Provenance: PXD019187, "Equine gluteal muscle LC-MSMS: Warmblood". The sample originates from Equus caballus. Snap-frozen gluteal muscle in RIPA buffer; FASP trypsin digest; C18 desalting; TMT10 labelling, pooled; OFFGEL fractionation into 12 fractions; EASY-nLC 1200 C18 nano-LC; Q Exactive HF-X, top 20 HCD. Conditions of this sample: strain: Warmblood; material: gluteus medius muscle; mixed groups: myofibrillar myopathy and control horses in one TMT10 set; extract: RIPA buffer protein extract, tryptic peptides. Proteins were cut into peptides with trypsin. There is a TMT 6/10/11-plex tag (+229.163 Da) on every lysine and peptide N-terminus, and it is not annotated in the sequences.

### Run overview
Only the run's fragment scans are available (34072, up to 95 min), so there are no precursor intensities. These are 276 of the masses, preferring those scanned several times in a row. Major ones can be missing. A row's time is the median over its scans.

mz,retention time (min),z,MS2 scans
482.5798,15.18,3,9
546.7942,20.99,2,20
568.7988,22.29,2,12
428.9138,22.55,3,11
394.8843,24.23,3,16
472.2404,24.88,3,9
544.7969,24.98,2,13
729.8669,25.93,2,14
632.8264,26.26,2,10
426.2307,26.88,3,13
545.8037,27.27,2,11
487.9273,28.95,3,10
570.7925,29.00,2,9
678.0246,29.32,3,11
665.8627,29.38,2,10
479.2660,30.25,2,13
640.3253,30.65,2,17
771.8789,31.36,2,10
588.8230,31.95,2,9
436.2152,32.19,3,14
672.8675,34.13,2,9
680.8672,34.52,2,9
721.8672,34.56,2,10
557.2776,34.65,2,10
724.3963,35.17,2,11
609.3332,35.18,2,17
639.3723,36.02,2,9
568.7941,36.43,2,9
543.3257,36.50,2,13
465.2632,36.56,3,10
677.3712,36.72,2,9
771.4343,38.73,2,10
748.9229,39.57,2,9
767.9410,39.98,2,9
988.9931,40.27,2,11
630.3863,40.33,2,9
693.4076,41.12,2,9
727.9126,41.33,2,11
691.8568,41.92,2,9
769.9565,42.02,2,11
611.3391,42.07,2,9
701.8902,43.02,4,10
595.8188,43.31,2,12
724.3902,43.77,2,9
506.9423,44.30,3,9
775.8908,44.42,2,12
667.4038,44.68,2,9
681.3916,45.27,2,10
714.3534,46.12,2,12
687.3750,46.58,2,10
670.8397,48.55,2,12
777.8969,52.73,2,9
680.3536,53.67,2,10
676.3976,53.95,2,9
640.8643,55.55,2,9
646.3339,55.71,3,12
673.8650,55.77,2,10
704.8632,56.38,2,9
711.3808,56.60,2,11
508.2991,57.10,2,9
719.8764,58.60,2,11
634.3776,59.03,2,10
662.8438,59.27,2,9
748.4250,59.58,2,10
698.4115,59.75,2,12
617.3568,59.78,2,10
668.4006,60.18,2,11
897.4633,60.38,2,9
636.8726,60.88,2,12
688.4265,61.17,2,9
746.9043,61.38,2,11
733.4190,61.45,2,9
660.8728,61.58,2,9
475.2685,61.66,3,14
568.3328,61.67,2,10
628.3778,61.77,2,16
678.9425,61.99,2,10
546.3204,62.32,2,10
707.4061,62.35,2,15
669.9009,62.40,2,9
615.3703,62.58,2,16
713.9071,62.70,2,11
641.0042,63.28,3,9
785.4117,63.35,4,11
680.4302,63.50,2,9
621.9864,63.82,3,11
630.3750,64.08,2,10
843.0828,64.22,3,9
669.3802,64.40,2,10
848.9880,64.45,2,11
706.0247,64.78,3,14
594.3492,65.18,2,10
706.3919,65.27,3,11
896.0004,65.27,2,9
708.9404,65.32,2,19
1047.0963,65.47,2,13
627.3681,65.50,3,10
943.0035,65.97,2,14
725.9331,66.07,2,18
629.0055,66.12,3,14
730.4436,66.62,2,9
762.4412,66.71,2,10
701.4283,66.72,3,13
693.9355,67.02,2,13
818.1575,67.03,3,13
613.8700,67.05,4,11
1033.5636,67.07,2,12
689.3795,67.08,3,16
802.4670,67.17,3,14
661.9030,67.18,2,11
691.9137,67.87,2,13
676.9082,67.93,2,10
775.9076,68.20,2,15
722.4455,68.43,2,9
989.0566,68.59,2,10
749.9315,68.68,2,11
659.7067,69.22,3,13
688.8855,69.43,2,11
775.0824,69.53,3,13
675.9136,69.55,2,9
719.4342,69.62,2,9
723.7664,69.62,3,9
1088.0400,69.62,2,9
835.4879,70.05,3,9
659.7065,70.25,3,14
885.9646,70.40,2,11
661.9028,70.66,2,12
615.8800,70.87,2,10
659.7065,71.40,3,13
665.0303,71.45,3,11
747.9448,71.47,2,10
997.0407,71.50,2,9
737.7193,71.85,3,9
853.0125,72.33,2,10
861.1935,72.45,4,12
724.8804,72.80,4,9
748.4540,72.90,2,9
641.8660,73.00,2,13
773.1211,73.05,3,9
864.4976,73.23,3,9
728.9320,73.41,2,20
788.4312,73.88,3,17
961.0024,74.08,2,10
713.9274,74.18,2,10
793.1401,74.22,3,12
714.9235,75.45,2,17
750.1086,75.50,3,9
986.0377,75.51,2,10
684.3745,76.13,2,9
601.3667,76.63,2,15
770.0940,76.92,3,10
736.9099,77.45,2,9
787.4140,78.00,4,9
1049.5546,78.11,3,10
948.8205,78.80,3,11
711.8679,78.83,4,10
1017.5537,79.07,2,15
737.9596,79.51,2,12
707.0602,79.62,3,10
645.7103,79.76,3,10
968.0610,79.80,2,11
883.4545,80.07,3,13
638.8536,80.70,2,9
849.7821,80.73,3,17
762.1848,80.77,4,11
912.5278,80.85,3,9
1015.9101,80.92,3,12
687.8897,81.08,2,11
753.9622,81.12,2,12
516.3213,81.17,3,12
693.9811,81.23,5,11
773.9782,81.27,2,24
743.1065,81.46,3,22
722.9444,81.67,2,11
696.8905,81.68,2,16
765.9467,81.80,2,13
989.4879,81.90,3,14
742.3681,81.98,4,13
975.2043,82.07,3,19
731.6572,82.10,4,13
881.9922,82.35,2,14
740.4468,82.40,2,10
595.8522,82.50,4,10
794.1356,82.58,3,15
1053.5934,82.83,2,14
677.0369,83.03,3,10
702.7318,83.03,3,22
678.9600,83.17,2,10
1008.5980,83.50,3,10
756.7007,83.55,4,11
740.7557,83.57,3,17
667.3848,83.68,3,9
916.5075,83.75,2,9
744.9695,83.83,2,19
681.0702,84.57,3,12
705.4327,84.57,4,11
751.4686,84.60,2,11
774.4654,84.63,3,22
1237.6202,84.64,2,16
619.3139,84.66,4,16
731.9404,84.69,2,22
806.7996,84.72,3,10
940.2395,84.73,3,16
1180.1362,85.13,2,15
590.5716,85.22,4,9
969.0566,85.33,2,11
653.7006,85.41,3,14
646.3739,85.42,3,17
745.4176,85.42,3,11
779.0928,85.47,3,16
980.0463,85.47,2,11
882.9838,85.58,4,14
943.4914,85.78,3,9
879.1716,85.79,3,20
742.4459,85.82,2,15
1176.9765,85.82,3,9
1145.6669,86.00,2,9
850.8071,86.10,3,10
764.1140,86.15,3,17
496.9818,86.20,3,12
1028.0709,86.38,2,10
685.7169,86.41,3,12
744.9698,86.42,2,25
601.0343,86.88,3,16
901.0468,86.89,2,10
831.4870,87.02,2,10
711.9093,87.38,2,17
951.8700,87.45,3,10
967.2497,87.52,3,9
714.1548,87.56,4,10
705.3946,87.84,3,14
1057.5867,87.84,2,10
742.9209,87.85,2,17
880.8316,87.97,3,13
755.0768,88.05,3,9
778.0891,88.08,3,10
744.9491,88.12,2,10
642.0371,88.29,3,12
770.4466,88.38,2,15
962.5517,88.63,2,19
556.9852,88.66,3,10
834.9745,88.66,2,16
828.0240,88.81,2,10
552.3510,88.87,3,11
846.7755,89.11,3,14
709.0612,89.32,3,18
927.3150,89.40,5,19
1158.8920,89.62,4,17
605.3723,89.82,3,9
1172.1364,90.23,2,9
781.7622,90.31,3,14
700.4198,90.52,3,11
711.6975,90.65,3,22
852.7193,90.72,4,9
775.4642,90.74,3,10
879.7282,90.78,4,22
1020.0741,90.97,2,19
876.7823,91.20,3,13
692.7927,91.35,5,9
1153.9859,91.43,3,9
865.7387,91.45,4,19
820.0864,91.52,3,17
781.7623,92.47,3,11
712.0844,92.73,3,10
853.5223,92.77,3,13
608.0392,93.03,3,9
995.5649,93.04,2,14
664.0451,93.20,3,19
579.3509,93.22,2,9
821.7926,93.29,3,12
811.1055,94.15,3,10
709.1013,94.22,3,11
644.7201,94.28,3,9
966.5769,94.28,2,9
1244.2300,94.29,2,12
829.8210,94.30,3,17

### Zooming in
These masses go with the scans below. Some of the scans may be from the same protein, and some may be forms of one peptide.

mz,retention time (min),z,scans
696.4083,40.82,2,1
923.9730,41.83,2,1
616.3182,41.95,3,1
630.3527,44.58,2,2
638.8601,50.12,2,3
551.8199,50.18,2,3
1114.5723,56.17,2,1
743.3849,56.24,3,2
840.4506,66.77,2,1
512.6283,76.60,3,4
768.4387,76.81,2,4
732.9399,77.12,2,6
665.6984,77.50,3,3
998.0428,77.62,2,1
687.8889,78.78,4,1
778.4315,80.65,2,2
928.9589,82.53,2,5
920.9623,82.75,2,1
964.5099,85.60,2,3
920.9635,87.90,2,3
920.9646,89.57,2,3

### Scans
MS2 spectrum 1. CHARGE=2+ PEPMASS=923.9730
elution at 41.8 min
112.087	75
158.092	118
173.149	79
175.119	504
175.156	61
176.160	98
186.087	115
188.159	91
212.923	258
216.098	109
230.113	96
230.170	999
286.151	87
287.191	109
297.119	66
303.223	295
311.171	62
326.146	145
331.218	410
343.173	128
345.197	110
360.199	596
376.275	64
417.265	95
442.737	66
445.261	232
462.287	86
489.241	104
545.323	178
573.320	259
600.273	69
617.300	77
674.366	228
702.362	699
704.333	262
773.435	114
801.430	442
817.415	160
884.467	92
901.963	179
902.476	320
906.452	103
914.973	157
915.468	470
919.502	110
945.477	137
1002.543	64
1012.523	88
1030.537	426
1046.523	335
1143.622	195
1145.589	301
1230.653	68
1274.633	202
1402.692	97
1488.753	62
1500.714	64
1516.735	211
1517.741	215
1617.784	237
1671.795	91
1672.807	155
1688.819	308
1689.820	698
Putative peptide: TNQEVTQISQEGQR, confident
Protein: Trifunctional enzyme subunit alpha, mitochondrial (HADHA, A0A9L0R7T0)
Peak annotations:
m/z 175.119: y1
m/z 360.199: y3
m/z 489.241: y4
m/z 617.300: y5
m/z 704.333: y6
m/z 817.415: y7
m/z 945.477: y8
m/z 1046.523: y9
m/z 1145.589: y10
m/z 1274.633: y11
m/z 1402.692: y12
m/z 1516.735: y13
m/z 331.218: b1
m/z 445.261: b2
m/z 573.320: b3
m/z 702.362: b4
m/z 801.430: b5
m/z 902.476: b6
m/z 1030.537: b7
m/z 1143.622: b8
m/z 1230.653: b9
m/z 158.092: y1-NH3
m/z 286.151: y2-NH3
m/z 343.173: y3-NH3
m/z 600.273: y5-NH3
m/z 884.467: b6-H2O
m/z 1012.523: b7-H2O
m/z 303.223: a1
m/z 417.265: a2
m/z 545.323: a3
m/z 674.366: a4
m/z 773.435: a5
m/z 1002.543: a7
m/z 914.973: precursor-H2O(2+)
m/z 915.468: precursor-NH3(2+)
m/z 186.087: GQ internal
m/z 216.098: SQ internal
m/z 230.113: TQ internal
m/z 112.087: immonium R-NH3
m/z 230.170: intact tag
m/z 1517.741: y13 M+1

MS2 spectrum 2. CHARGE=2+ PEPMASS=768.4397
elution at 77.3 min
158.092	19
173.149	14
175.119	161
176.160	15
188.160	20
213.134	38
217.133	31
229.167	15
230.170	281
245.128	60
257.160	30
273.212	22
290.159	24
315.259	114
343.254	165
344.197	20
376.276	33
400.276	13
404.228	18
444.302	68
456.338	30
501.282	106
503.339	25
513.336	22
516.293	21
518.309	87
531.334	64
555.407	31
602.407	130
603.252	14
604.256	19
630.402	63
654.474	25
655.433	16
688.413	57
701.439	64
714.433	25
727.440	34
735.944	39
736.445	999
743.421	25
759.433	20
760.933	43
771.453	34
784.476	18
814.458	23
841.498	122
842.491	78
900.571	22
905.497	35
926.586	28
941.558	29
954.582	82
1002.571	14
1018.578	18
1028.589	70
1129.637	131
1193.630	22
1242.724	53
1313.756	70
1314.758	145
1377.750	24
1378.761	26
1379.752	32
Putative peptide: LTSVAM[+15.9949]GIPFVR, confident
Protein: Trifunctional enzyme subunit alpha, mitochondrial (HADHA, A0A9L0R7T0)
Peak annotations:
m/z 175.119: y1
m/z 518.309: y4
m/z 688.413: y6
m/z 1193.630: y11
m/z 343.254: b1
m/z 444.302: b2
m/z 531.334: b3
m/z 630.402: b4
m/z 701.439: b5
m/z 905.497: b7
m/z 1018.578: b8
m/z 158.092: y1-NH3
m/z 257.160: y2-NH3
m/z 404.228: y3-NH3
m/z 501.282: y4-NH3
m/z 771.453: y7-CH4SO
m/z 842.491: y8-CH4SO
m/z 941.558: y9-CH4SO
m/z 1028.589: y10-CH4SO
m/z 1129.637: y11-CH4SO
m/z 784.476: b6-CH4SO
m/z 841.498: b7-CH4SO
m/z 954.582: b8-CH4SO
m/z 315.259: a1
m/z 503.339: a3
m/z 602.407: a4
m/z 736.445: precursor-CH4SO(2+)
m/z 759.433: precursor-H2O(2+)
m/z 344.197: PFV internal
m/z 230.170: intact tag

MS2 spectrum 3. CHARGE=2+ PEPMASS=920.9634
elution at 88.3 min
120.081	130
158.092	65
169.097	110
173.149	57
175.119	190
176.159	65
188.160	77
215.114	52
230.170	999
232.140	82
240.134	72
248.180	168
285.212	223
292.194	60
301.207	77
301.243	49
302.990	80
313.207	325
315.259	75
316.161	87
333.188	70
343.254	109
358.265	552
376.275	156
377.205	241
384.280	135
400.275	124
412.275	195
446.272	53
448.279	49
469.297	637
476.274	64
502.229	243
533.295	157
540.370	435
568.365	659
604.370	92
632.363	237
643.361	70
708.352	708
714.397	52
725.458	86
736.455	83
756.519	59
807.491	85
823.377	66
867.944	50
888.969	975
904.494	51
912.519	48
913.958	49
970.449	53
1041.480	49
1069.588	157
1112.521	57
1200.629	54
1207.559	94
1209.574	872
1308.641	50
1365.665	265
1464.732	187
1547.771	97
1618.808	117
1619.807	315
Putative peptide: M[+15.9949]VGVPAAFDMMLTGR, confident
Protein: Trifunctional enzyme subunit alpha, mitochondrial (HADHA, A0A9L0R7T0)
Peak annotations:
m/z 175.119: y1
m/z 232.140: y2
m/z 333.188: y3
m/z 446.272: y4
m/z 708.352: y6
m/z 823.377: y7
m/z 970.449: y8
m/z 1041.480: y9
m/z 1112.521: y10
m/z 1209.574: y11
m/z 1308.641: y12
m/z 1365.665: y13
m/z 1464.732: y14
m/z 377.205: b1
m/z 476.274: b2
m/z 533.295: b3
m/z 632.363: b4
m/z 158.092: y1-NH3
m/z 215.114: y2-NH3
m/z 316.161: y3-NH3
m/z 412.275: b2-CH4SO
m/z 469.297: b3-CH4SO
m/z 568.365: b4-CH4SO
m/z 736.455: b6-CH4SO
m/z 807.491: b7-CH4SO
m/z 1069.588: b9-CH4SO
m/z 1200.629: b10-CH4SO
m/z 448.279: a2
m/z 604.370: a4
m/z 888.969: precursor-CH4SO(2+)
m/z 240.134: PAA internal
m/z 502.229: PAAFD internal
m/z 120.081: immonium F
m/z 230.170: intact tag

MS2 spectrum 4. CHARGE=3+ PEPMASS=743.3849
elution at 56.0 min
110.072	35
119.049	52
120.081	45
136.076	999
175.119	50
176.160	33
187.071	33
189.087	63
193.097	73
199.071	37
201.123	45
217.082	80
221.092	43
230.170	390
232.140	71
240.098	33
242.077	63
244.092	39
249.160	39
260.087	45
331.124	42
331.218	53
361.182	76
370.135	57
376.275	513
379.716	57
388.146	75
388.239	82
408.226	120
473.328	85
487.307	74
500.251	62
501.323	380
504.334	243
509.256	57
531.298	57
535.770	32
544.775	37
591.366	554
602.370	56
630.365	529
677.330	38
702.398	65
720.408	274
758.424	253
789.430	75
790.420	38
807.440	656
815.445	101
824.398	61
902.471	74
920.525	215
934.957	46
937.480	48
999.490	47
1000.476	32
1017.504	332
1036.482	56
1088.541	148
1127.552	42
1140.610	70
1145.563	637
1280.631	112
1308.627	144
Putative peptide: TGIEQGSDAGYLSESQK, confident
Protein: Trifunctional enzyme subunit alpha, mitochondrial (HADHA, A0A9L0R7T0)
Peak annotations:
m/z 376.275: y1
m/z 504.334: y2
m/z 591.366: y3
m/z 720.408: y4
m/z 807.440: y5
m/z 920.525: y6
m/z 1140.610: y8
m/z 331.218: b1
m/z 388.239: b2
m/z 501.323: b3
m/z 630.365: b4
m/z 758.424: b5
m/z 815.445: b6
m/z 902.471: b7
m/z 1017.504: b8
m/z 1088.541: b9
m/z 1145.563: b10
m/z 1308.627: b11
m/z 487.307: y2-NH3
m/z 702.398: y4-H2O
m/z 789.430: y5-H2O
m/z 790.420: y5-NH3
m/z 999.490: b8-H2O
m/z 1000.476: b8-NH3
m/z 1127.552: b10-H2O
m/z 473.328: a3
m/z 602.370: a4
m/z 1280.631: a11
m/z 187.071: DA internal
m/z 189.087: SE-CO internal
m/z 193.097: GY-CO internal
m/z 199.071: SE-H2O internal
m/z 201.123: LS internal
m/z 217.082: SE internal
m/z 221.092: GY internal
m/z 242.077: GSD-H2O internal
m/z 244.092: DAG internal
m/z 260.087: GSD internal
m/z 331.124: GSDA internal
m/z 388.146: QGSD internal
m/z 136.076: immonium Y
m/z 230.170: intact tag

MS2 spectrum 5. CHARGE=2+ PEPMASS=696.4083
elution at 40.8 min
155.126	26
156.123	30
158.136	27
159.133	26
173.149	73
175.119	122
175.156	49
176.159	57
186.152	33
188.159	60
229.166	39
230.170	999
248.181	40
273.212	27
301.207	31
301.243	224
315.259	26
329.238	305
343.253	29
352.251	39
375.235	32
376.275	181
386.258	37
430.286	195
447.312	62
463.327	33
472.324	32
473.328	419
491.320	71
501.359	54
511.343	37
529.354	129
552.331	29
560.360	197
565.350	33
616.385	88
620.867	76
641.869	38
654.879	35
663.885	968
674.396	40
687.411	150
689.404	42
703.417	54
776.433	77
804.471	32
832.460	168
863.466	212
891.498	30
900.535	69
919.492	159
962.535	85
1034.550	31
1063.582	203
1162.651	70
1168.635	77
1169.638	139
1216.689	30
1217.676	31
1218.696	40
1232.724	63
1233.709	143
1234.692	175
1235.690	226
Putative peptide: VTVTSDSPK, likely; else VTVSTDSPK, unlikely
Two adjacent residues could be the other way round.
Protein: Solute carrier family 37 member 4 (SLC37A4, A0A3Q2H0G8), if the peptide is right
Peak annotations (top candidate):
m/z 376.275: y1
m/z 473.328: y2
m/z 560.360: y3
m/z 863.466: y6
m/z 962.535: y7
m/z 1063.582: y8
m/z 329.238: b1
m/z 430.286: b2
m/z 529.354: b3
m/z 832.460: b6
m/z 919.492: b7
m/z 511.343: b3-H2O
m/z 301.243: a1
m/z 501.359: a3
m/z 891.498: a7
m/z 687.411: precursor-H2O(2+)
m/z 230.170: intact tag

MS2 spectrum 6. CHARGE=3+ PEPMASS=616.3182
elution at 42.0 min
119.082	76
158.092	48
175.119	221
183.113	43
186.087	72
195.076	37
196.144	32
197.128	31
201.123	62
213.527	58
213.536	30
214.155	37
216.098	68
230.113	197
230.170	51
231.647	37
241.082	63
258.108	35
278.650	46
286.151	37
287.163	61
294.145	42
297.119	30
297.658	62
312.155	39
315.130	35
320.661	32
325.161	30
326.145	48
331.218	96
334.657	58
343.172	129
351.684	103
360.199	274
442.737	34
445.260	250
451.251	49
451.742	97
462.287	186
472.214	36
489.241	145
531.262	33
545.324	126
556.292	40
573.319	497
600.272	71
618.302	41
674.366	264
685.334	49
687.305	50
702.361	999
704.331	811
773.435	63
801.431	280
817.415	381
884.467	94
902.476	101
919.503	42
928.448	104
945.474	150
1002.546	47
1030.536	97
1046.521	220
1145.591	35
The same neutral mass as scan 1, in a different charge state and at about the same time. Shared peaks include scan 1's y1, y3, y4, y6, y7, y8, y9 and y10.
Putative peptide: TNQEVTQISQEGQR, confident
Protein: Trifunctional enzyme subunit alpha, mitochondrial (HADHA, A0A9L0R7T0)
Peak annotations:
m/z 175.119: y1
m/z 360.199: y3
m/z 489.241: y4
m/z 704.331: y6
m/z 817.415: y7
m/z 945.474: y8
m/z 1046.521: y9
m/z 1145.591: y10
m/z 331.218: b1
m/z 445.260: b2
m/z 573.319: b3
m/z 702.361: b4
m/z 801.431: b5
m/z 902.476: b6
m/z 1030.536: b7
m/z 158.092: y1-NH3
m/z 286.151: y2-NH3
m/z 343.172: y3-NH3
m/z 472.214: y4-NH3
m/z 600.272: y5-NH3
m/z 687.305: y6-NH3
m/z 928.448: y8-NH3
m/z 556.292: b3-NH3
m/z 685.334: b4-NH3
m/z 884.467: b6-H2O
m/z 545.324: a3
m/z 674.366: a4
m/z 773.435: a5
m/z 1002.546: a7
m/z 183.113: VT-H2O internal
m/z 186.087: GQ internal
m/z 201.123: VT internal
m/z 216.098: SQ internal
m/z 230.113: TQ internal
m/z 258.108: QE internal
m/z 297.119: QEG-H2O internal
m/z 315.130: QEG internal
m/z 230.170: intact tag

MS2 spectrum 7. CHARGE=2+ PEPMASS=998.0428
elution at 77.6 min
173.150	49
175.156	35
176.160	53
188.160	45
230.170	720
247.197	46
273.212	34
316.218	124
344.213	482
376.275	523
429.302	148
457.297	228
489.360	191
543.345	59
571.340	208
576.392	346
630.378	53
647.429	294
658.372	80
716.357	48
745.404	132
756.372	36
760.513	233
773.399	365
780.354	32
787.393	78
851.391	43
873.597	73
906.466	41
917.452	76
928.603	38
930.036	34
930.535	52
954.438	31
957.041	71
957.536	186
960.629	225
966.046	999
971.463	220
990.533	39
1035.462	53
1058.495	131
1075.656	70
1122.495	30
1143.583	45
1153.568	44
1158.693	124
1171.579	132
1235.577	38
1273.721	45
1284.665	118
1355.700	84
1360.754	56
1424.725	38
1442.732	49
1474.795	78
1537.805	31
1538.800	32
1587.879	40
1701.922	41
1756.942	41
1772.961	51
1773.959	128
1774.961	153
Putative peptide: NLNSDM[+15.9949]DSILASLK, confident
Protein: Trifunctional enzyme subunit alpha, mitochondrial (HADHA, A0A9L0R7T0)
Peak annotations:
m/z 376.275: y1
m/z 489.360: y2
m/z 576.392: y3
m/z 647.429: y4
m/z 760.513: y5
m/z 873.597: y6
m/z 960.629: y7
m/z 1075.656: y8
m/z 1538.800: y12
m/z 344.213: b1
m/z 457.297: b2
m/z 571.340: b3
m/z 658.372: b4
m/z 773.399: b5
m/z 1035.462: b7
m/z 1122.495: b8
m/z 1235.577: b9
m/z 1158.693: y9-CH4SO
m/z 1273.721: y10-CH4SO
m/z 1360.754: y11-CH4SO
m/z 1474.795: y12-CH4SO
m/z 1587.879: y13-CH4SO
m/z 756.372: b5-NH3
m/z 971.463: b7-CH4SO
m/z 1058.495: b8-CH4SO
m/z 1171.579: b9-CH4SO
m/z 1284.665: b10-CH4SO
m/z 1355.700: b11-CH4SO
m/z 1442.732: b12-CH4SO
m/z 316.218: a1
m/z 429.302: a2
m/z 543.345: a3
m/z 630.378: a4
m/z 745.404: a5
m/z 966.046: precursor-CH4SO(2+)
m/z 230.170: intact tag

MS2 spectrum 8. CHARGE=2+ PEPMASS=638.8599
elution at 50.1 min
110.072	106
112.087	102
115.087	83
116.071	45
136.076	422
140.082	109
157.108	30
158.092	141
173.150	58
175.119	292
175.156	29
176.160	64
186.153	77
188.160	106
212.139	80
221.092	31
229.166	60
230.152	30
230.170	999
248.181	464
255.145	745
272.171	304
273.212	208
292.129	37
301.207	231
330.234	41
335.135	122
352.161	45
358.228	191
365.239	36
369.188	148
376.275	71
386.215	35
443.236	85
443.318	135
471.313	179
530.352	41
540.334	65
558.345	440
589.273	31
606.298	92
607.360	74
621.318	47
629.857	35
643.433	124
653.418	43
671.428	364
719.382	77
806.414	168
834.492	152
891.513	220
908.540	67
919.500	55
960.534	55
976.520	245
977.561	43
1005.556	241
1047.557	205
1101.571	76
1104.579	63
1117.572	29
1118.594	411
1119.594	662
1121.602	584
Putative peptide: AGLSIYGNPR, confident
Protein: Solute carrier family 37 member 4 (SLC37A4, A0A3Q2H0G8)
Peak annotations:
m/z 175.119: y1
m/z 272.171: y2
m/z 386.215: y3
m/z 443.236: y4
m/z 606.298: y5
m/z 719.382: y6
m/z 806.414: y7
m/z 919.500: y8
m/z 976.520: y9
m/z 301.207: b1
m/z 358.228: b2
m/z 471.313: b3
m/z 558.345: b4
m/z 671.428: b5
m/z 834.492: b6
m/z 891.513: b7
m/z 1005.556: b8
m/z 157.108: y1-H2O
m/z 158.092: y1-NH3
m/z 255.145: y2-NH3
m/z 369.188: y3-NH3
m/z 589.273: y5-NH3
m/z 540.334: b4-H2O
m/z 653.418: b5-H2O
m/z 273.212: a1
m/z 330.234: a2
m/z 443.318: a3
m/z 530.352: a4
m/z 643.433: a5
m/z 977.561: a8
m/z 629.857: precursor-H2O(2+)
m/z 221.092: YG internal
m/z 335.135: YGN internal
m/z 112.087: immonium R-NH3
m/z 136.076: immonium Y
m/z 230.170: intact tag

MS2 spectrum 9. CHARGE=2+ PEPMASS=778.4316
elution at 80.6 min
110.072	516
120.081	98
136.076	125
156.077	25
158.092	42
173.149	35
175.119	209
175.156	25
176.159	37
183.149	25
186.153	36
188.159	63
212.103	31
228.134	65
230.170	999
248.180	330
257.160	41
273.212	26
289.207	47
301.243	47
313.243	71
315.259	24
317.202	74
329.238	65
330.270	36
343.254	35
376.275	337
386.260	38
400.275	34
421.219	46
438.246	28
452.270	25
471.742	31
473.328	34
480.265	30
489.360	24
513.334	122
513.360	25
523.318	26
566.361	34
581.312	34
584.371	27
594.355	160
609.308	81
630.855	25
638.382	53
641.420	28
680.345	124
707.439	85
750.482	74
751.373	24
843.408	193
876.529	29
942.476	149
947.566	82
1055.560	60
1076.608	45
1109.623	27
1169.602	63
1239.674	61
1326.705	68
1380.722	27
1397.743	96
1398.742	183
Putative peptide: SYEAYVLNIVR, confident
Protein: Sodium/potassium-transporting ATPase subunit beta (ATP1B1, F6PN44)
Peak annotations:
m/z 175.119: y1
m/z 876.529: y7
m/z 947.566: y8
m/z 1076.608: y9
m/z 1239.674: y10
m/z 317.202: b1
m/z 480.265: b2
m/z 609.308: b3
m/z 680.345: b4
m/z 843.408: b5
m/z 942.476: b6
m/z 1055.560: b7
m/z 1169.602: b8
m/z 158.092: y1-NH3
m/z 257.160: y2-NH3
m/z 289.207: a1
m/z 452.270: a2
m/z 581.312: a3
m/z 136.076: immonium Y
m/z 230.170: intact tag

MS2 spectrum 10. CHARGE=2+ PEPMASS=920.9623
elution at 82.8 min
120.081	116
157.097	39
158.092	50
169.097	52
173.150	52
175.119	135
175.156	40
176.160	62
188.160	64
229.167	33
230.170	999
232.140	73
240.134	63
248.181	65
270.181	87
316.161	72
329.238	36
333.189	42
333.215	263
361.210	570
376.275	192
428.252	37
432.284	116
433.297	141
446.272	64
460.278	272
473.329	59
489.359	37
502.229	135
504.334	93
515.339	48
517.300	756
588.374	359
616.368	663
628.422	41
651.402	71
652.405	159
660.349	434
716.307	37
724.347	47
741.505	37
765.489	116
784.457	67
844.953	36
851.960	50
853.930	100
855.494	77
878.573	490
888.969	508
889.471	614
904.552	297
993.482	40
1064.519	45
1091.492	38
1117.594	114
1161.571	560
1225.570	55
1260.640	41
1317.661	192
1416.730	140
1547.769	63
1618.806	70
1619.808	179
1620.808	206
The same precursor as scan 3, but 6 min earlier. A modification may sit on another residue here, which would move the fragments between the two sites. The peaks in common include that scan's y1, y2, y3 and y4.
Putative peptide: MVGVPAAFDM[+15.9949]MLTGR, possible; else MVGVPAAFDMM[+15.9949]LTGR, unlikely
The peaks do not settle the modification site.
Protein: Trifunctional enzyme subunit alpha, mitochondrial (HADHA, A0A9L0R7T0)
Peak annotations (top candidate):
m/z 175.119: y1
m/z 232.140: y2
m/z 333.189: y3
m/z 446.272: y4
m/z 724.347: y6
m/z 1225.570: y11
m/z 361.210: b1
m/z 460.278: b2
m/z 517.300: b3
m/z 616.368: b4
m/z 784.457: b6
m/z 855.494: b7
m/z 1117.594: b9
m/z 158.092: y1-NH3
m/z 316.161: y3-NH3
m/z 660.349: y6-CH4SO
m/z 993.482: y9-CH4SO
m/z 1064.519: y10-CH4SO
m/z 1161.571: y11-CH4SO
m/z 1260.640: y12-CH4SO
m/z 1317.661: y13-CH4SO
m/z 1416.730: y14-CH4SO
m/z 333.215: a1
m/z 432.284: a2
m/z 588.374: a4
m/z 888.969: precursor-CH4SO(2+)
m/z 240.134: PAA internal
m/z 502.229: PAAFD internal
m/z 120.081: immonium F
m/z 230.170: intact tag
m/z 889.471: precursor-CH4SO(2+) M+1

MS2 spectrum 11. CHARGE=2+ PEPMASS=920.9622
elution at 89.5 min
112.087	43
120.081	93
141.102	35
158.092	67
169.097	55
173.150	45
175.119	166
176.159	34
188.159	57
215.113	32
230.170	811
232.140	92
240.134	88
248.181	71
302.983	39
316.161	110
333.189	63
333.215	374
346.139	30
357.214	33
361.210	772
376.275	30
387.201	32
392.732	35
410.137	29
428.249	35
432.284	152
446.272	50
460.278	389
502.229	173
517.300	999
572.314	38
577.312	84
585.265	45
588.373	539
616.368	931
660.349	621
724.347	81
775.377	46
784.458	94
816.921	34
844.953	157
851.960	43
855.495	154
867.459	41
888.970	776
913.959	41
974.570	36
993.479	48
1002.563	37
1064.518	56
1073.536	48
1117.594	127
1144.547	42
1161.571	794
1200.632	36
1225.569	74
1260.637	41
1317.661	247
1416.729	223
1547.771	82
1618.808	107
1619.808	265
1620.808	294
The same precursor as scan 3. A modification may sit on another residue here, which would move the fragments between the two sites. Recurring here: scan 3's y1, y2, y3 and y4.
Putative peptide: MVGVPAAFDM[+15.9949]MLTGR, probable
Protein: Trifunctional enzyme subunit alpha, mitochondrial (HADHA, A0A9L0R7T0)
Peak annotations:
m/z 175.119: y1
m/z 232.140: y2
m/z 333.189: y3
m/z 446.272: y4
m/z 577.312: y5
m/z 724.347: y6
m/z 1225.569: y11
m/z 361.210: b1
m/z 460.278: b2
m/z 517.300: b3
m/z 616.368: b4
m/z 784.458: b6
m/z 855.495: b7
m/z 1002.563: b8
m/z 1117.594: b9
m/z 158.092: y1-NH3
m/z 215.113: y2-NH3
m/z 316.161: y3-NH3
m/z 660.349: y6-CH4SO
m/z 775.377: y7-CH4SO
m/z 993.479: y9-CH4SO
m/z 1064.518: y10-CH4SO
m/z 1161.571: y11-CH4SO
m/z 1260.637: y12-CH4SO
m/z 1317.661: y13-CH4SO
m/z 1416.729: y14-CH4SO
m/z 1200.632: b10-CH4SO
m/z 333.215: a1
m/z 432.284: a2
m/z 588.373: a4
m/z 974.570: a8
m/z 888.970: precursor-CH4SO(2+)
m/z 141.102: PA-CO internal
m/z 169.097: PA internal
m/z 240.134: PAA internal
m/z 387.201: PAAF internal
m/z 410.137: FDM[+15.9949] internal
m/z 502.229: PAAFD internal
m/z 112.087: immonium R-NH3
m/z 120.081: immonium F
m/z 230.170: intact tag

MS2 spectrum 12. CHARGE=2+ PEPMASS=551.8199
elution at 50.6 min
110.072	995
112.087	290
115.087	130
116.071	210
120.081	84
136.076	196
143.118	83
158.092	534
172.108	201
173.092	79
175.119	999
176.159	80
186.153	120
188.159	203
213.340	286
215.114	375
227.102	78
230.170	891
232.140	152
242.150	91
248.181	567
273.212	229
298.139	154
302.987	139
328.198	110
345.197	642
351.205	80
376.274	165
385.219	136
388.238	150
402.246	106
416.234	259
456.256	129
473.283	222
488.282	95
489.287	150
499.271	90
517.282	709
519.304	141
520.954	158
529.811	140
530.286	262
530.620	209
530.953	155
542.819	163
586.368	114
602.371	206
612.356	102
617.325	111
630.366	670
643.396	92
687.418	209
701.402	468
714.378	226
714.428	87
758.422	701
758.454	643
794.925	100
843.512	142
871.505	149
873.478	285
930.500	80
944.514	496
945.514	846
Putative peptide: DATLAGLGR, confident
Protein: Trifunctional enzyme subunit alpha, mitochondrial (HADHA, A0A9L0R7T0)
Peak annotations:
m/z 175.119: y1
m/z 232.140: y2
m/z 402.246: y4
m/z 473.283: y5
m/z 586.368: y6
m/z 687.418: y7
m/z 758.454: y8
m/z 345.197: b1
m/z 416.234: b2
m/z 517.282: b3
m/z 630.366: b4
m/z 701.402: b5
m/z 758.422: b6
m/z 871.505: b7
m/z 158.092: y1-NH3
m/z 215.114: y2-NH3
m/z 328.198: y3-NH3
m/z 385.219: y4-NH3
m/z 456.256: y5-NH3
m/z 499.271: b3-H2O
m/z 612.356: b4-H2O
m/z 388.238: a2
m/z 489.287: a3
m/z 602.371: a4
m/z 843.512: a7
m/z 542.819: precursor-H2O(2+)
m/z 173.092: AT internal
m/z 242.150: LAG internal
m/z 112.087: immonium R-NH3
m/z 230.170: intact tag

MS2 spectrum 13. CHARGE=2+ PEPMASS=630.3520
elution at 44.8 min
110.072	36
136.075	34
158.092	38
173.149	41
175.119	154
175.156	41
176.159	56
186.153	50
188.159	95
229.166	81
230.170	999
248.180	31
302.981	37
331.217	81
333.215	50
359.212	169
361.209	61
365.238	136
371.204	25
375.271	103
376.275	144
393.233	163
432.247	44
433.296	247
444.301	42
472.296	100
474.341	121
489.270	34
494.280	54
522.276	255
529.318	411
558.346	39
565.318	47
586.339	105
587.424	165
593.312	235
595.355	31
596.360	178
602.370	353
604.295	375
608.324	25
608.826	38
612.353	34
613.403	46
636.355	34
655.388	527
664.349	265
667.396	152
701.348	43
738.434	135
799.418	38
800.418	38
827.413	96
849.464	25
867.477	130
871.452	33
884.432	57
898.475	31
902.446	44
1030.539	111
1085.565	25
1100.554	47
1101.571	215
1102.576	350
Putative peptide: YEAAYGK, confident
Protein: Trifunctional enzyme subunit alpha, mitochondrial (HADHA, A0A9L0R7T0)
Peak annotations:
m/z 376.275: y1
m/z 433.296: y2
m/z 596.360: y3
m/z 667.396: y4
m/z 738.434: y5
m/z 867.477: y6
m/z 393.233: b1
m/z 522.276: b2
m/z 593.312: b3
m/z 664.349: b4
m/z 827.413: b5
m/z 884.432: b6
m/z 361.209: y5-NH3(2+)
m/z 849.464: y6-H2O
m/z 365.238: a1
m/z 494.280: a2
m/z 565.318: a3
m/z 636.355: a4
m/z 799.418: a5
m/z 136.075: immonium Y
m/z 230.170: intact tag
m/z 800.418: a5 M+1

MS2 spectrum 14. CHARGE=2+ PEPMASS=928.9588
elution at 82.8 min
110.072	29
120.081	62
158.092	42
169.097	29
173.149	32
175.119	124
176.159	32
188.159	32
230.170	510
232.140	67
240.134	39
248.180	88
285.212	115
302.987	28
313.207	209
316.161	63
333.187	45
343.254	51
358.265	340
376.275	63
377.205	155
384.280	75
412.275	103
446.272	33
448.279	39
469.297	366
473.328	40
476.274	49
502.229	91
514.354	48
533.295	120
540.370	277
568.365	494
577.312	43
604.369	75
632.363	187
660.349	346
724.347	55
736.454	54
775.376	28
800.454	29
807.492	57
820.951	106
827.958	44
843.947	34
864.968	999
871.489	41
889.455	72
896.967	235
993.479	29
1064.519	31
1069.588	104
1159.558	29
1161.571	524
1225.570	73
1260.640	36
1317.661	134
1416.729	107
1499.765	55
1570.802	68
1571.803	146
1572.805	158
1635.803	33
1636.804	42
Against scan 3, this peptide measures about 15.99 Da heavier. Shared peaks include scan 3's b1, b2, b3, b4, y1, y2, y3 and y4. Moved by the same mass: that scan's y6 to 724.347, y11 to 1225.570.
Putative peptide: M[+15.9949]VGVPAAFDM[+15.9949]MLTGR, probable
Protein: Trifunctional enzyme subunit alpha, mitochondrial (HADHA, A0A9L0R7T0)
Peak annotations:
m/z 175.119: y1
m/z 232.140: y2
m/z 333.187: y3
m/z 446.272: y4
m/z 577.312: y5
m/z 724.347: y6
m/z 1225.570: y11
m/z 377.205: b1
m/z 476.274: b2
m/z 533.295: b3
m/z 632.363: b4
m/z 800.454: b6
m/z 871.489: b7
m/z 158.092: y1-NH3
m/z 316.161: y3-NH3
m/z 660.349: y6-CH4SO
m/z 775.376: y7-CH4SO
m/z 993.479: y9-CH4SO
m/z 1064.519: y10-CH4SO
m/z 1161.571: y11-CH4SO
m/z 1260.640: y12-CH4SO
m/z 1317.661: y13-CH4SO
m/z 1416.729: y14-CH4SO
m/z 412.275: b2-CH4SO
m/z 469.297: b3-CH4SO
m/z 568.365: b4-CH4SO
m/z 736.454: b6-CH4SO
m/z 807.492: b7-CH4SO
m/z 1069.588: b9-CH4SO
m/z 448.279: a2
m/z 604.369: a4
m/z 896.967: precursor-CH4SO(2+)
m/z 120.081: immonium F
m/z 230.170: intact tag

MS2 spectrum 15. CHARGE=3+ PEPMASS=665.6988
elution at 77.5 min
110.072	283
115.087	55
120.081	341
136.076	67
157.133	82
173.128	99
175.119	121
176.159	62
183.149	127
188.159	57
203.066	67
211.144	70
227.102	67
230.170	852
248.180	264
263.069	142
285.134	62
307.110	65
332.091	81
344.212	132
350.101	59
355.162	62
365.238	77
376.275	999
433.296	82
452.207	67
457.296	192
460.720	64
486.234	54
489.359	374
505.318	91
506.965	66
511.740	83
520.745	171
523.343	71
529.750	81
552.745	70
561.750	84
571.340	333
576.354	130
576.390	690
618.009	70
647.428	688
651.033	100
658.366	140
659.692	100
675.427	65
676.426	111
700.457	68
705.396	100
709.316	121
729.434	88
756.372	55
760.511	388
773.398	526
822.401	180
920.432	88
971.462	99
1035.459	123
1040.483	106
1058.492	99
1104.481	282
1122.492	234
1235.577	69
Same neutral mass as scan 7, at another charge and at about the same time. Recurring here: scan 7's b7, b8, b9, y1, y2, y3, y4 and y5.
Putative peptide: NLNSDM[+15.9949]DSILASLK, confident
Protein: Trifunctional enzyme subunit alpha, mitochondrial (HADHA, A0A9L0R7T0)
Peak annotations:
m/z 376.275: y1
m/z 489.359: y2
m/z 576.390: y3
m/z 647.428: y4
m/z 760.511: y5
m/z 344.212: b1
m/z 457.296: b2
m/z 571.340: b3
m/z 658.366: b4
m/z 773.398: b5
m/z 920.432: b6
m/z 1035.459: b7
m/z 1122.492: b8
m/z 1235.577: b9
m/z 756.372: b5-NH3
m/z 971.462: b7-CH4SO
m/z 1058.492: b8-CH4SO
m/z 1104.481: b8-H2O
m/z 659.692: precursor-H2O(3+)
m/z 203.066: SD internal
m/z 263.069: DM[+15.9949] internal
m/z 332.091: SDM[+15.9949]-H2O internal
m/z 350.101: SDM[+15.9949] internal
m/z 230.170: intact tag

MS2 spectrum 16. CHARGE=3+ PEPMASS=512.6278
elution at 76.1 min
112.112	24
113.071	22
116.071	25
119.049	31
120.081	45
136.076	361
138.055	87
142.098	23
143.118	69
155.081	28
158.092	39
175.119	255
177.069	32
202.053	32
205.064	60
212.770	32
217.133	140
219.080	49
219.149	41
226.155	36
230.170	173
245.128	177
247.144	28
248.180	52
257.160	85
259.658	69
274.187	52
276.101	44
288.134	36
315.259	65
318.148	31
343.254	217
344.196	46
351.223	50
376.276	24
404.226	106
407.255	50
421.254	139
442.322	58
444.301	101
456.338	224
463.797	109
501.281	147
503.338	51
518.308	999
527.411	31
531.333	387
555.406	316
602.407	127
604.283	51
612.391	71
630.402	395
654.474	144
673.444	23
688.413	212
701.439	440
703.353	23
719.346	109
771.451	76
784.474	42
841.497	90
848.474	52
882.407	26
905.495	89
Same neutral mass as scan 2, at another charge. Recurring here: scan 2's b2, b3, b4, b5, b7, y1, y4 and y6.
Putative peptide: LTSVAM[+15.9949]GIPFVR, confident
Protein: Trifunctional enzyme subunit alpha, mitochondrial (HADHA, A0A9L0R7T0)
Peak annotations:
m/z 175.119: y1
m/z 274.187: y2
m/z 421.254: y3
m/z 518.308: y4
m/z 259.658: y4(2+)
m/z 688.413: y6
m/z 343.254: b1
m/z 444.301: b2
m/z 531.333: b3
m/z 630.402: b4
m/z 701.439: b5
m/z 848.474: b6
m/z 905.495: b7
m/z 158.092: y1-NH3
m/z 257.160: y2-NH3
m/z 404.226: y3-NH3
m/z 501.281: y4-NH3
m/z 771.451: y7-CH4SO
m/z 612.391: b4-H2O
m/z 784.474: b6-CH4SO
m/z 841.497: b7-CH4SO
m/z 315.259: a1
m/z 503.338: a3
m/z 602.407: a4
m/z 673.444: a5
m/z 177.069: M[+15.9949]G-CO internal
m/z 205.064: M[+15.9949]G internal
m/z 217.133: PF-CO internal
m/z 219.080: AM[+15.9949] internal
m/z 219.149: FV-CO internal
m/z 245.128: PF internal
m/z 247.144: FV internal
m/z 276.101: AM[+15.9949]G internal
m/z 318.148: VAM[+15.9949] internal
m/z 344.196: PFV internal
m/z 120.081: immonium F
m/z 230.170: intact tag

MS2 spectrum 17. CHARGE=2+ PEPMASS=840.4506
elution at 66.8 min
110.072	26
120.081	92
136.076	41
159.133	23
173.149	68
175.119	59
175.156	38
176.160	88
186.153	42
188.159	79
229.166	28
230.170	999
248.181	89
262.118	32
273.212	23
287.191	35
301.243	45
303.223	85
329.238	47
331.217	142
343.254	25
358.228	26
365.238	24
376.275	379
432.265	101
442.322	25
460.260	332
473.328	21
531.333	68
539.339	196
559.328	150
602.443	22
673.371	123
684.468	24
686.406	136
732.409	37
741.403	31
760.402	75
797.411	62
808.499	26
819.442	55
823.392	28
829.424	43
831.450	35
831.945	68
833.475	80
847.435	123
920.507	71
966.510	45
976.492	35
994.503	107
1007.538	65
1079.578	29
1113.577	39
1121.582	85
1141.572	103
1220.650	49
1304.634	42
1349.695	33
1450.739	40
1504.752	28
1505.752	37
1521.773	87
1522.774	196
Putative peptide: TEVNSSFFYK, confident
Protein: Chaperonin containing TCP1 subunit 6A (CCT6A, A0A5F5Q136)
Peak annotations:
m/z 376.275: y1
m/z 539.339: y2
m/z 686.406: y3
m/z 833.475: y4
m/z 920.507: y5
m/z 1007.538: y6
m/z 1121.582: y7
m/z 1220.650: y8
m/z 1349.695: y9
m/z 331.217: b1
m/z 460.260: b2
m/z 559.328: b3
m/z 673.371: b4
m/z 760.402: b5
m/z 847.435: b6
m/z 994.503: b7
m/z 1141.572: b8
m/z 1304.634: b9
m/z 829.424: b6-H2O
m/z 976.492: b7-H2O
m/z 303.223: a1
m/z 432.265: a2
m/z 531.333: a3
m/z 732.409: a5
m/z 819.442: a6
m/z 966.510: a7
m/z 1113.577: a8
m/z 831.450: precursor-H2O(2+)
m/z 831.945: precursor-NH3(2+)
m/z 120.081: immonium F
m/z 136.076: immonium Y
m/z 230.170: intact tag

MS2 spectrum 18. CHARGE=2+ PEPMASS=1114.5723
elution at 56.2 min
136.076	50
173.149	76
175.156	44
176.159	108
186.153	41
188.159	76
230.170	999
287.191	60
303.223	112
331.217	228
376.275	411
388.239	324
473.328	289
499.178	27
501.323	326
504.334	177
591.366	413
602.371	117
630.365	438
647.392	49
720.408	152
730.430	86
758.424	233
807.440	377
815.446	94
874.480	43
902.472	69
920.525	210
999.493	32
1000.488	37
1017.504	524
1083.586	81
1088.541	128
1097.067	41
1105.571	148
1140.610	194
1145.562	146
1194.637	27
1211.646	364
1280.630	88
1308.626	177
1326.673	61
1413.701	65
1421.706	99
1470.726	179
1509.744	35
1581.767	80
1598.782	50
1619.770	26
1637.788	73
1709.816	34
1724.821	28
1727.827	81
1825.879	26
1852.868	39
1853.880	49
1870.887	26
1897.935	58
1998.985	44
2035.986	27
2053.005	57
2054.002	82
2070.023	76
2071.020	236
Same neutral mass as scan 4, in a different charge state and at about the same time. Recurring here: that scan's b11, y1, y2, y3, y4, y5, y6 and y8.
Putative peptide: TGIEQGSDAGYLSESQK, confident
Protein: Trifunctional enzyme subunit alpha, mitochondrial (HADHA, A0A9L0R7T0)
Peak annotations:
m/z 376.275: y1
m/z 504.334: y2
m/z 591.366: y3
m/z 720.408: y4
m/z 807.440: y5
m/z 920.525: y6
m/z 1083.586: y7
m/z 1140.610: y8
m/z 1211.646: y9
m/z 1326.673: y10
m/z 1413.701: y11
m/z 1470.726: y12
m/z 1598.782: y13
m/z 1727.827: y14
m/z 1897.935: y16
m/z 331.217: b1
m/z 388.239: b2
m/z 501.323: b3
m/z 630.365: b4
m/z 758.424: b5
m/z 815.446: b6
m/z 902.472: b7
m/z 1017.504: b8
m/z 1088.541: b9
m/z 1145.562: b10
m/z 1308.626: b11
m/z 1421.706: b12
m/z 1637.788: b14
m/z 1724.821: b15
m/z 1852.868: b16
m/z 1581.767: y13-NH3
m/z 1709.816: y14-H2O
m/z 999.493: b8-H2O
m/z 1619.770: b14-H2O
m/z 303.223: a1
m/z 473.328: a3
m/z 602.371: a4
m/z 730.430: a5
m/z 874.480: a7
m/z 1280.630: a11
m/z 1105.571: precursor-H2O(2+)
m/z 136.076: immonium Y
m/z 230.170: intact tag
m/z 1000.488: b8-H2O M+1
m/z 1853.880: b16 M+1

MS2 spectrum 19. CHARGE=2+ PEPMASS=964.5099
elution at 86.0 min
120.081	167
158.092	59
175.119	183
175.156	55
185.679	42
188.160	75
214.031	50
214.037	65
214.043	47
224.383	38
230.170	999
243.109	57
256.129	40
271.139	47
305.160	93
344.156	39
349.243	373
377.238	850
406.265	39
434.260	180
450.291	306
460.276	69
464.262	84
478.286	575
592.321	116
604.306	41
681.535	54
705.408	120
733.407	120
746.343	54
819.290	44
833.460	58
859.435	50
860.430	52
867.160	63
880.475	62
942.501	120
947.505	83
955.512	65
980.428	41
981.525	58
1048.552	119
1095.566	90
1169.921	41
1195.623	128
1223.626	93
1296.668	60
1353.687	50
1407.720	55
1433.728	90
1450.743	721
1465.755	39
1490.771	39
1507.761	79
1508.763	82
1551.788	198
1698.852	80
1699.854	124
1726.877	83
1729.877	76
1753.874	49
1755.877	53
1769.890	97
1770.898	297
Putative peptide: FTPGTFTNQIQAAFR, confident
Protein: Small ribosomal subunit protein uS2 (RPSA, B8K1X7)
Peak annotations:
m/z 175.119: y1
m/z 464.262: y4
m/z 592.321: y5
m/z 705.408: y6
m/z 833.460: y7
m/z 947.505: y8
m/z 1048.552: y9
m/z 1195.623: y10
m/z 1296.668: y11
m/z 1353.687: y12
m/z 1450.743: y13
m/z 1551.788: y14
m/z 377.238: b1
m/z 478.286: b2
m/z 733.407: b5
m/z 880.475: b6
m/z 981.525: b7
m/z 1095.566: b8
m/z 1223.626: b9
m/z 158.092: y1-NH3
m/z 305.160: y2-NH3
m/z 1433.728: y13-NH3
m/z 460.276: b2-H2O
m/z 349.243: a1
m/z 450.291: a2
m/z 955.512: precursor-H2O(2+)
m/z 243.109: NQ internal
m/z 256.129: TPG internal
m/z 271.139: QAA internal
m/z 344.156: TNQ internal
m/z 120.081: immonium F
m/z 230.170: intact tag

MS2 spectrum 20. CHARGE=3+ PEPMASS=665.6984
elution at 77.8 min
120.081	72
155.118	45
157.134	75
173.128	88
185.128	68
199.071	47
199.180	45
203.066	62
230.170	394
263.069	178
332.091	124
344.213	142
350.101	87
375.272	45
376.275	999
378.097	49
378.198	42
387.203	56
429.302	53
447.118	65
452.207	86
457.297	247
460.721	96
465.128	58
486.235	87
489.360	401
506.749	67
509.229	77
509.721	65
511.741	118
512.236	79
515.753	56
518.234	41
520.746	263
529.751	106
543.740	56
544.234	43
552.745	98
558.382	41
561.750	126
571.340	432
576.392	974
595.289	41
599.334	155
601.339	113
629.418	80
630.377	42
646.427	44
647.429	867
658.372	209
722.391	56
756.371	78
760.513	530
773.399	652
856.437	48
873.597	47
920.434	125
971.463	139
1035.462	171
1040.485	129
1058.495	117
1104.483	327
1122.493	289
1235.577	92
Same precursor as scan 15 and at about the same time. Shared peaks include scan 15's b7, b8, b9, y1, y2, y3, y4 and y5.
Putative peptide: NLNSDM[+15.9949]DSILASLK, confident
Protein: Trifunctional enzyme subunit alpha, mitochondrial (HADHA, A0A9L0R7T0)
Peak annotations:
m/z 376.275: y1
m/z 489.360: y2
m/z 576.392: y3
m/z 647.429: y4
m/z 760.513: y5
m/z 873.597: y6
m/z 344.213: b1
m/z 457.297: b2
m/z 571.340: b3
m/z 658.372: b4
m/z 773.399: b5
m/z 920.434: b6
m/z 1035.462: b7
m/z 1122.493: b8
m/z 1235.577: b9
m/z 558.382: y3-H2O
m/z 629.418: y4-H2O
m/z 756.371: b5-NH3
m/z 856.437: b6-CH4SO
m/z 971.463: b7-CH4SO
m/z 1058.495: b8-CH4SO
m/z 1104.483: b8-H2O
m/z 429.302: a2
m/z 630.377: a4
m/z 157.134: LA-CO internal
m/z 185.128: LA internal
m/z 203.066: SD internal
m/z 263.069: DM[+15.9949] internal
m/z 332.091: SDM[+15.9949]-H2O internal
m/z 350.101: SDM[+15.9949] internal
m/z 378.097: DM[+15.9949]D internal
m/z 465.128: SDM[+15.9949]D internal
m/z 230.170: intact tag

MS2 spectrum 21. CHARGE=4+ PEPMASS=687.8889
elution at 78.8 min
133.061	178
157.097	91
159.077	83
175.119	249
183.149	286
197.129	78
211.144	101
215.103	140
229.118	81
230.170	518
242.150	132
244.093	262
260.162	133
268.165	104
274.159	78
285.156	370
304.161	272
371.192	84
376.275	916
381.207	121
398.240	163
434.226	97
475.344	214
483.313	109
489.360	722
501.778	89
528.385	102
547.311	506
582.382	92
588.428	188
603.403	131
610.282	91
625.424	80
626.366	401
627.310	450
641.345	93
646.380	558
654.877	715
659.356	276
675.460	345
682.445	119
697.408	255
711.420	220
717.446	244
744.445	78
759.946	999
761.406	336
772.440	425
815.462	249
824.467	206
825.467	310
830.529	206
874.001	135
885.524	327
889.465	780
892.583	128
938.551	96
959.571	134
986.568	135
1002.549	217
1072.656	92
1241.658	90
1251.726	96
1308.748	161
Putative peptide: M[+15.9949]GLVDQLVEPLGPGLKPPEER, confident
Protein: Trifunctional enzyme subunit alpha, mitochondrial (HADHA, A0A9L0R7T0)
Peak annotations:
m/z 175.119: y1
m/z 304.161: y2
m/z 627.310: y5
m/z 1251.726: y9
m/z 626.366: y9(2+)
m/z 1308.748: y10
m/z 654.877: y10(2+)
m/z 711.420: y11(2+)
m/z 759.946: y12(2+)
m/z 824.467: y13(2+)
m/z 874.001: y14(2+)
m/z 772.440: y19(3+)
m/z 434.226: b2
m/z 547.311: b3
m/z 646.380: b4
m/z 761.406: b5
m/z 889.465: b6
m/z 1002.549: b7
m/z 610.282: y5-NH3
m/z 815.462: y13-H2O(2+)
m/z 483.313: b3-CH4SO
m/z 582.382: b4-CH4SO
m/z 697.408: b5-CH4SO
m/z 825.467: b6-CH4SO
m/z 938.551: b7-CH4SO
m/z 183.149: PL-CO internal
m/z 211.144: PL internal
m/z 215.103: VD internal
m/z 229.118: VE internal
m/z 242.150: QL internal
m/z 244.093: DQ internal
m/z 268.165: PLG internal
m/z 625.424: PGLK internal
m/z 230.170: intact tag

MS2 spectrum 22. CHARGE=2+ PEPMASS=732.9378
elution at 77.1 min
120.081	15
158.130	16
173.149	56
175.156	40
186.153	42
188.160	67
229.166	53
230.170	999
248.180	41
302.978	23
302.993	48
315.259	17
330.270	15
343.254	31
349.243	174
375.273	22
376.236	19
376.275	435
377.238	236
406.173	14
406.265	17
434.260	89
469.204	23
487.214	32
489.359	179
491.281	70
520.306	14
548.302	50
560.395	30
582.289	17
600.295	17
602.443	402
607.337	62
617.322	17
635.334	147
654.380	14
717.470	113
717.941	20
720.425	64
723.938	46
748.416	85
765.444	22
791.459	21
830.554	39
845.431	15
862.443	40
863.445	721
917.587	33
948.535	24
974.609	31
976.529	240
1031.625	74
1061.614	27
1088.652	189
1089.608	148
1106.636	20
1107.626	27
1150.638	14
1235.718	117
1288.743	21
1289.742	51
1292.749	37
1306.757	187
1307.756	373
Putative peptide: FGGGSLDLLK, confident
Protein: Trifunctional enzyme subunit alpha, mitochondrial (HADHA, A0A9L0R7T0)
Peak annotations:
m/z 376.275: y1
m/z 489.359: y2
m/z 602.443: y3
m/z 717.470: y4
m/z 830.554: y5
m/z 917.587: y6
m/z 974.609: y7
m/z 1031.625: y8
m/z 1088.652: y9
m/z 377.238: b1
m/z 434.260: b2
m/z 491.281: b3
m/z 548.302: b4
m/z 635.334: b5
m/z 748.416: b6
m/z 863.445: b7
m/z 976.529: b8
m/z 1089.608: b9
m/z 617.322: b5-H2O
m/z 845.431: b7-H2O
m/z 349.243: a1
m/z 406.265: a2
m/z 520.306: a4
m/z 607.337: a5
m/z 720.425: a6
m/z 948.535: a8
m/z 1061.614: a9
m/z 723.938: precursor-H2O(2+)
m/z 120.081: immonium F
m/z 230.170: intact tag

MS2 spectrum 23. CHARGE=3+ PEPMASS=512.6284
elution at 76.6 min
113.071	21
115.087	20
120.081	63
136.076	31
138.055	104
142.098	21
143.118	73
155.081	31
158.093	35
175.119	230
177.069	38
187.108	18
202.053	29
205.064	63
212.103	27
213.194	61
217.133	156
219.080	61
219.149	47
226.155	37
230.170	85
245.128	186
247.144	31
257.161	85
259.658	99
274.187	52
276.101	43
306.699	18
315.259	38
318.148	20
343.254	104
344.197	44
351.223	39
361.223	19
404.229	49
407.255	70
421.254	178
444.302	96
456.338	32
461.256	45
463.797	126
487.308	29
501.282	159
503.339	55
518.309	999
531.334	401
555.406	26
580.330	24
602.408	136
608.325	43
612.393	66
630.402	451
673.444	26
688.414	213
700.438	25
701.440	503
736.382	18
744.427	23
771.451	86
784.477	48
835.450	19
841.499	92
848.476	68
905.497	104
The same neutral mass as scan 2, in a different charge state. Shared peaks include scan 2's b2, b3, b4, b5, b7, y1, y4 and y6.
Putative peptide: LTSVAM[+15.9949]GIPFVR, confident
Protein: Trifunctional enzyme subunit alpha, mitochondrial (HADHA, A0A9L0R7T0)
Peak annotations:
m/z 175.119: y1
m/z 274.187: y2
m/z 421.254: y3
m/z 518.309: y4
m/z 259.658: y4(2+)
m/z 688.414: y6
m/z 835.450: y7
m/z 343.254: b1
m/z 444.302: b2
m/z 531.334: b3
m/z 630.402: b4
m/z 701.440: b5
m/z 848.476: b6
m/z 905.497: b7
m/z 158.093: y1-NH3
m/z 257.161: y2-NH3
m/z 404.229: y3-NH3
m/z 501.282: y4-NH3
m/z 771.451: y7-CH4SO
m/z 612.393: b4-H2O
m/z 784.477: b6-CH4SO
m/z 841.499: b7-CH4SO
m/z 315.259: a1
m/z 503.339: a3
m/z 602.408: a4
m/z 673.444: a5
m/z 177.069: M[+15.9949]G-CO internal
m/z 187.108: SV internal
m/z 205.064: M[+15.9949]G internal
m/z 217.133: PF-CO internal
m/z 219.080: AM[+15.9949] internal
m/z 219.149: FV-CO internal
m/z 245.128: PF internal
m/z 247.144: FV internal
m/z 276.101: AM[+15.9949]G internal
m/z 318.148: VAM[+15.9949] internal
m/z 344.197: PFV internal
m/z 120.081: immonium F
m/z 230.170: intact tag

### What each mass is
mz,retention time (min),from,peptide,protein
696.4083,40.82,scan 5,VTVTSDSPK (uncertain),"SLC37A4, if the peptide is right"
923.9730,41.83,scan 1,TNQEVTQISQEGQR,HADHA
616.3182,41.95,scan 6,TNQEVTQISQEGQR,HADHA
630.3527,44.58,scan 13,YEAAYGK,HADHA
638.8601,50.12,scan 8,AGLSIYGNPR,SLC37A4
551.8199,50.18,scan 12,DATLAGLGR,HADHA
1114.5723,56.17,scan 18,TGIEQGSDAGYLSESQK,HADHA
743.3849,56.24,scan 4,TGIEQGSDAGYLSESQK,HADHA
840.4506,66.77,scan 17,TEVNSSFFYK,CCT6A
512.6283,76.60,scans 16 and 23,LTSVAM[+15.9949]GIPFVR,HADHA
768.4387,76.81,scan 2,LTSVAM[+15.9949]GIPFVR,HADHA
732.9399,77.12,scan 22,FGGGSLDLLK,HADHA
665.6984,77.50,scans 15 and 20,NLNSDM[+15.9949]DSILASLK,HADHA
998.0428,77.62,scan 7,NLNSDM[+15.9949]DSILASLK,HADHA
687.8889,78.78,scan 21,M[+15.9949]GLVDQLVEPLGPGLKPPEER,HADHA
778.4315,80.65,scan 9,SYEAYVLNIVR,ATP1B1
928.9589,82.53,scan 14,M[+15.9949]VGVPAAFDM[+15.9949]MLTGR,HADHA
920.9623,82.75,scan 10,MVGVPAAFDM[+15.9949]MLTGR (site uncertain),HADHA
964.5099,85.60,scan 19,FTPGTFTNQIQAAFR,RPSA
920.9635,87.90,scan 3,M[+15.9949]VGVPAAFDMMLTGR,HADHA
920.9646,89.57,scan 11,MVGVPAAFDM[+15.9949]MLTGR,HADHA

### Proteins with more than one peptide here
- Scans 1, 2, 3, 4, 6, 7, 10, 11, 12, 13, 14, 15, 16, 18, 20, 21, 22 and 23: 9 peptides of Trifunctional enzyme subunit alpha, mitochondrial (HADHA, A0A9L0R7T0). These scans cover residues 97-110, 176-190, 200-220, 253-264, 295-311, 376-384, 596-605, 632-645 and 721-727 of its 748 residues.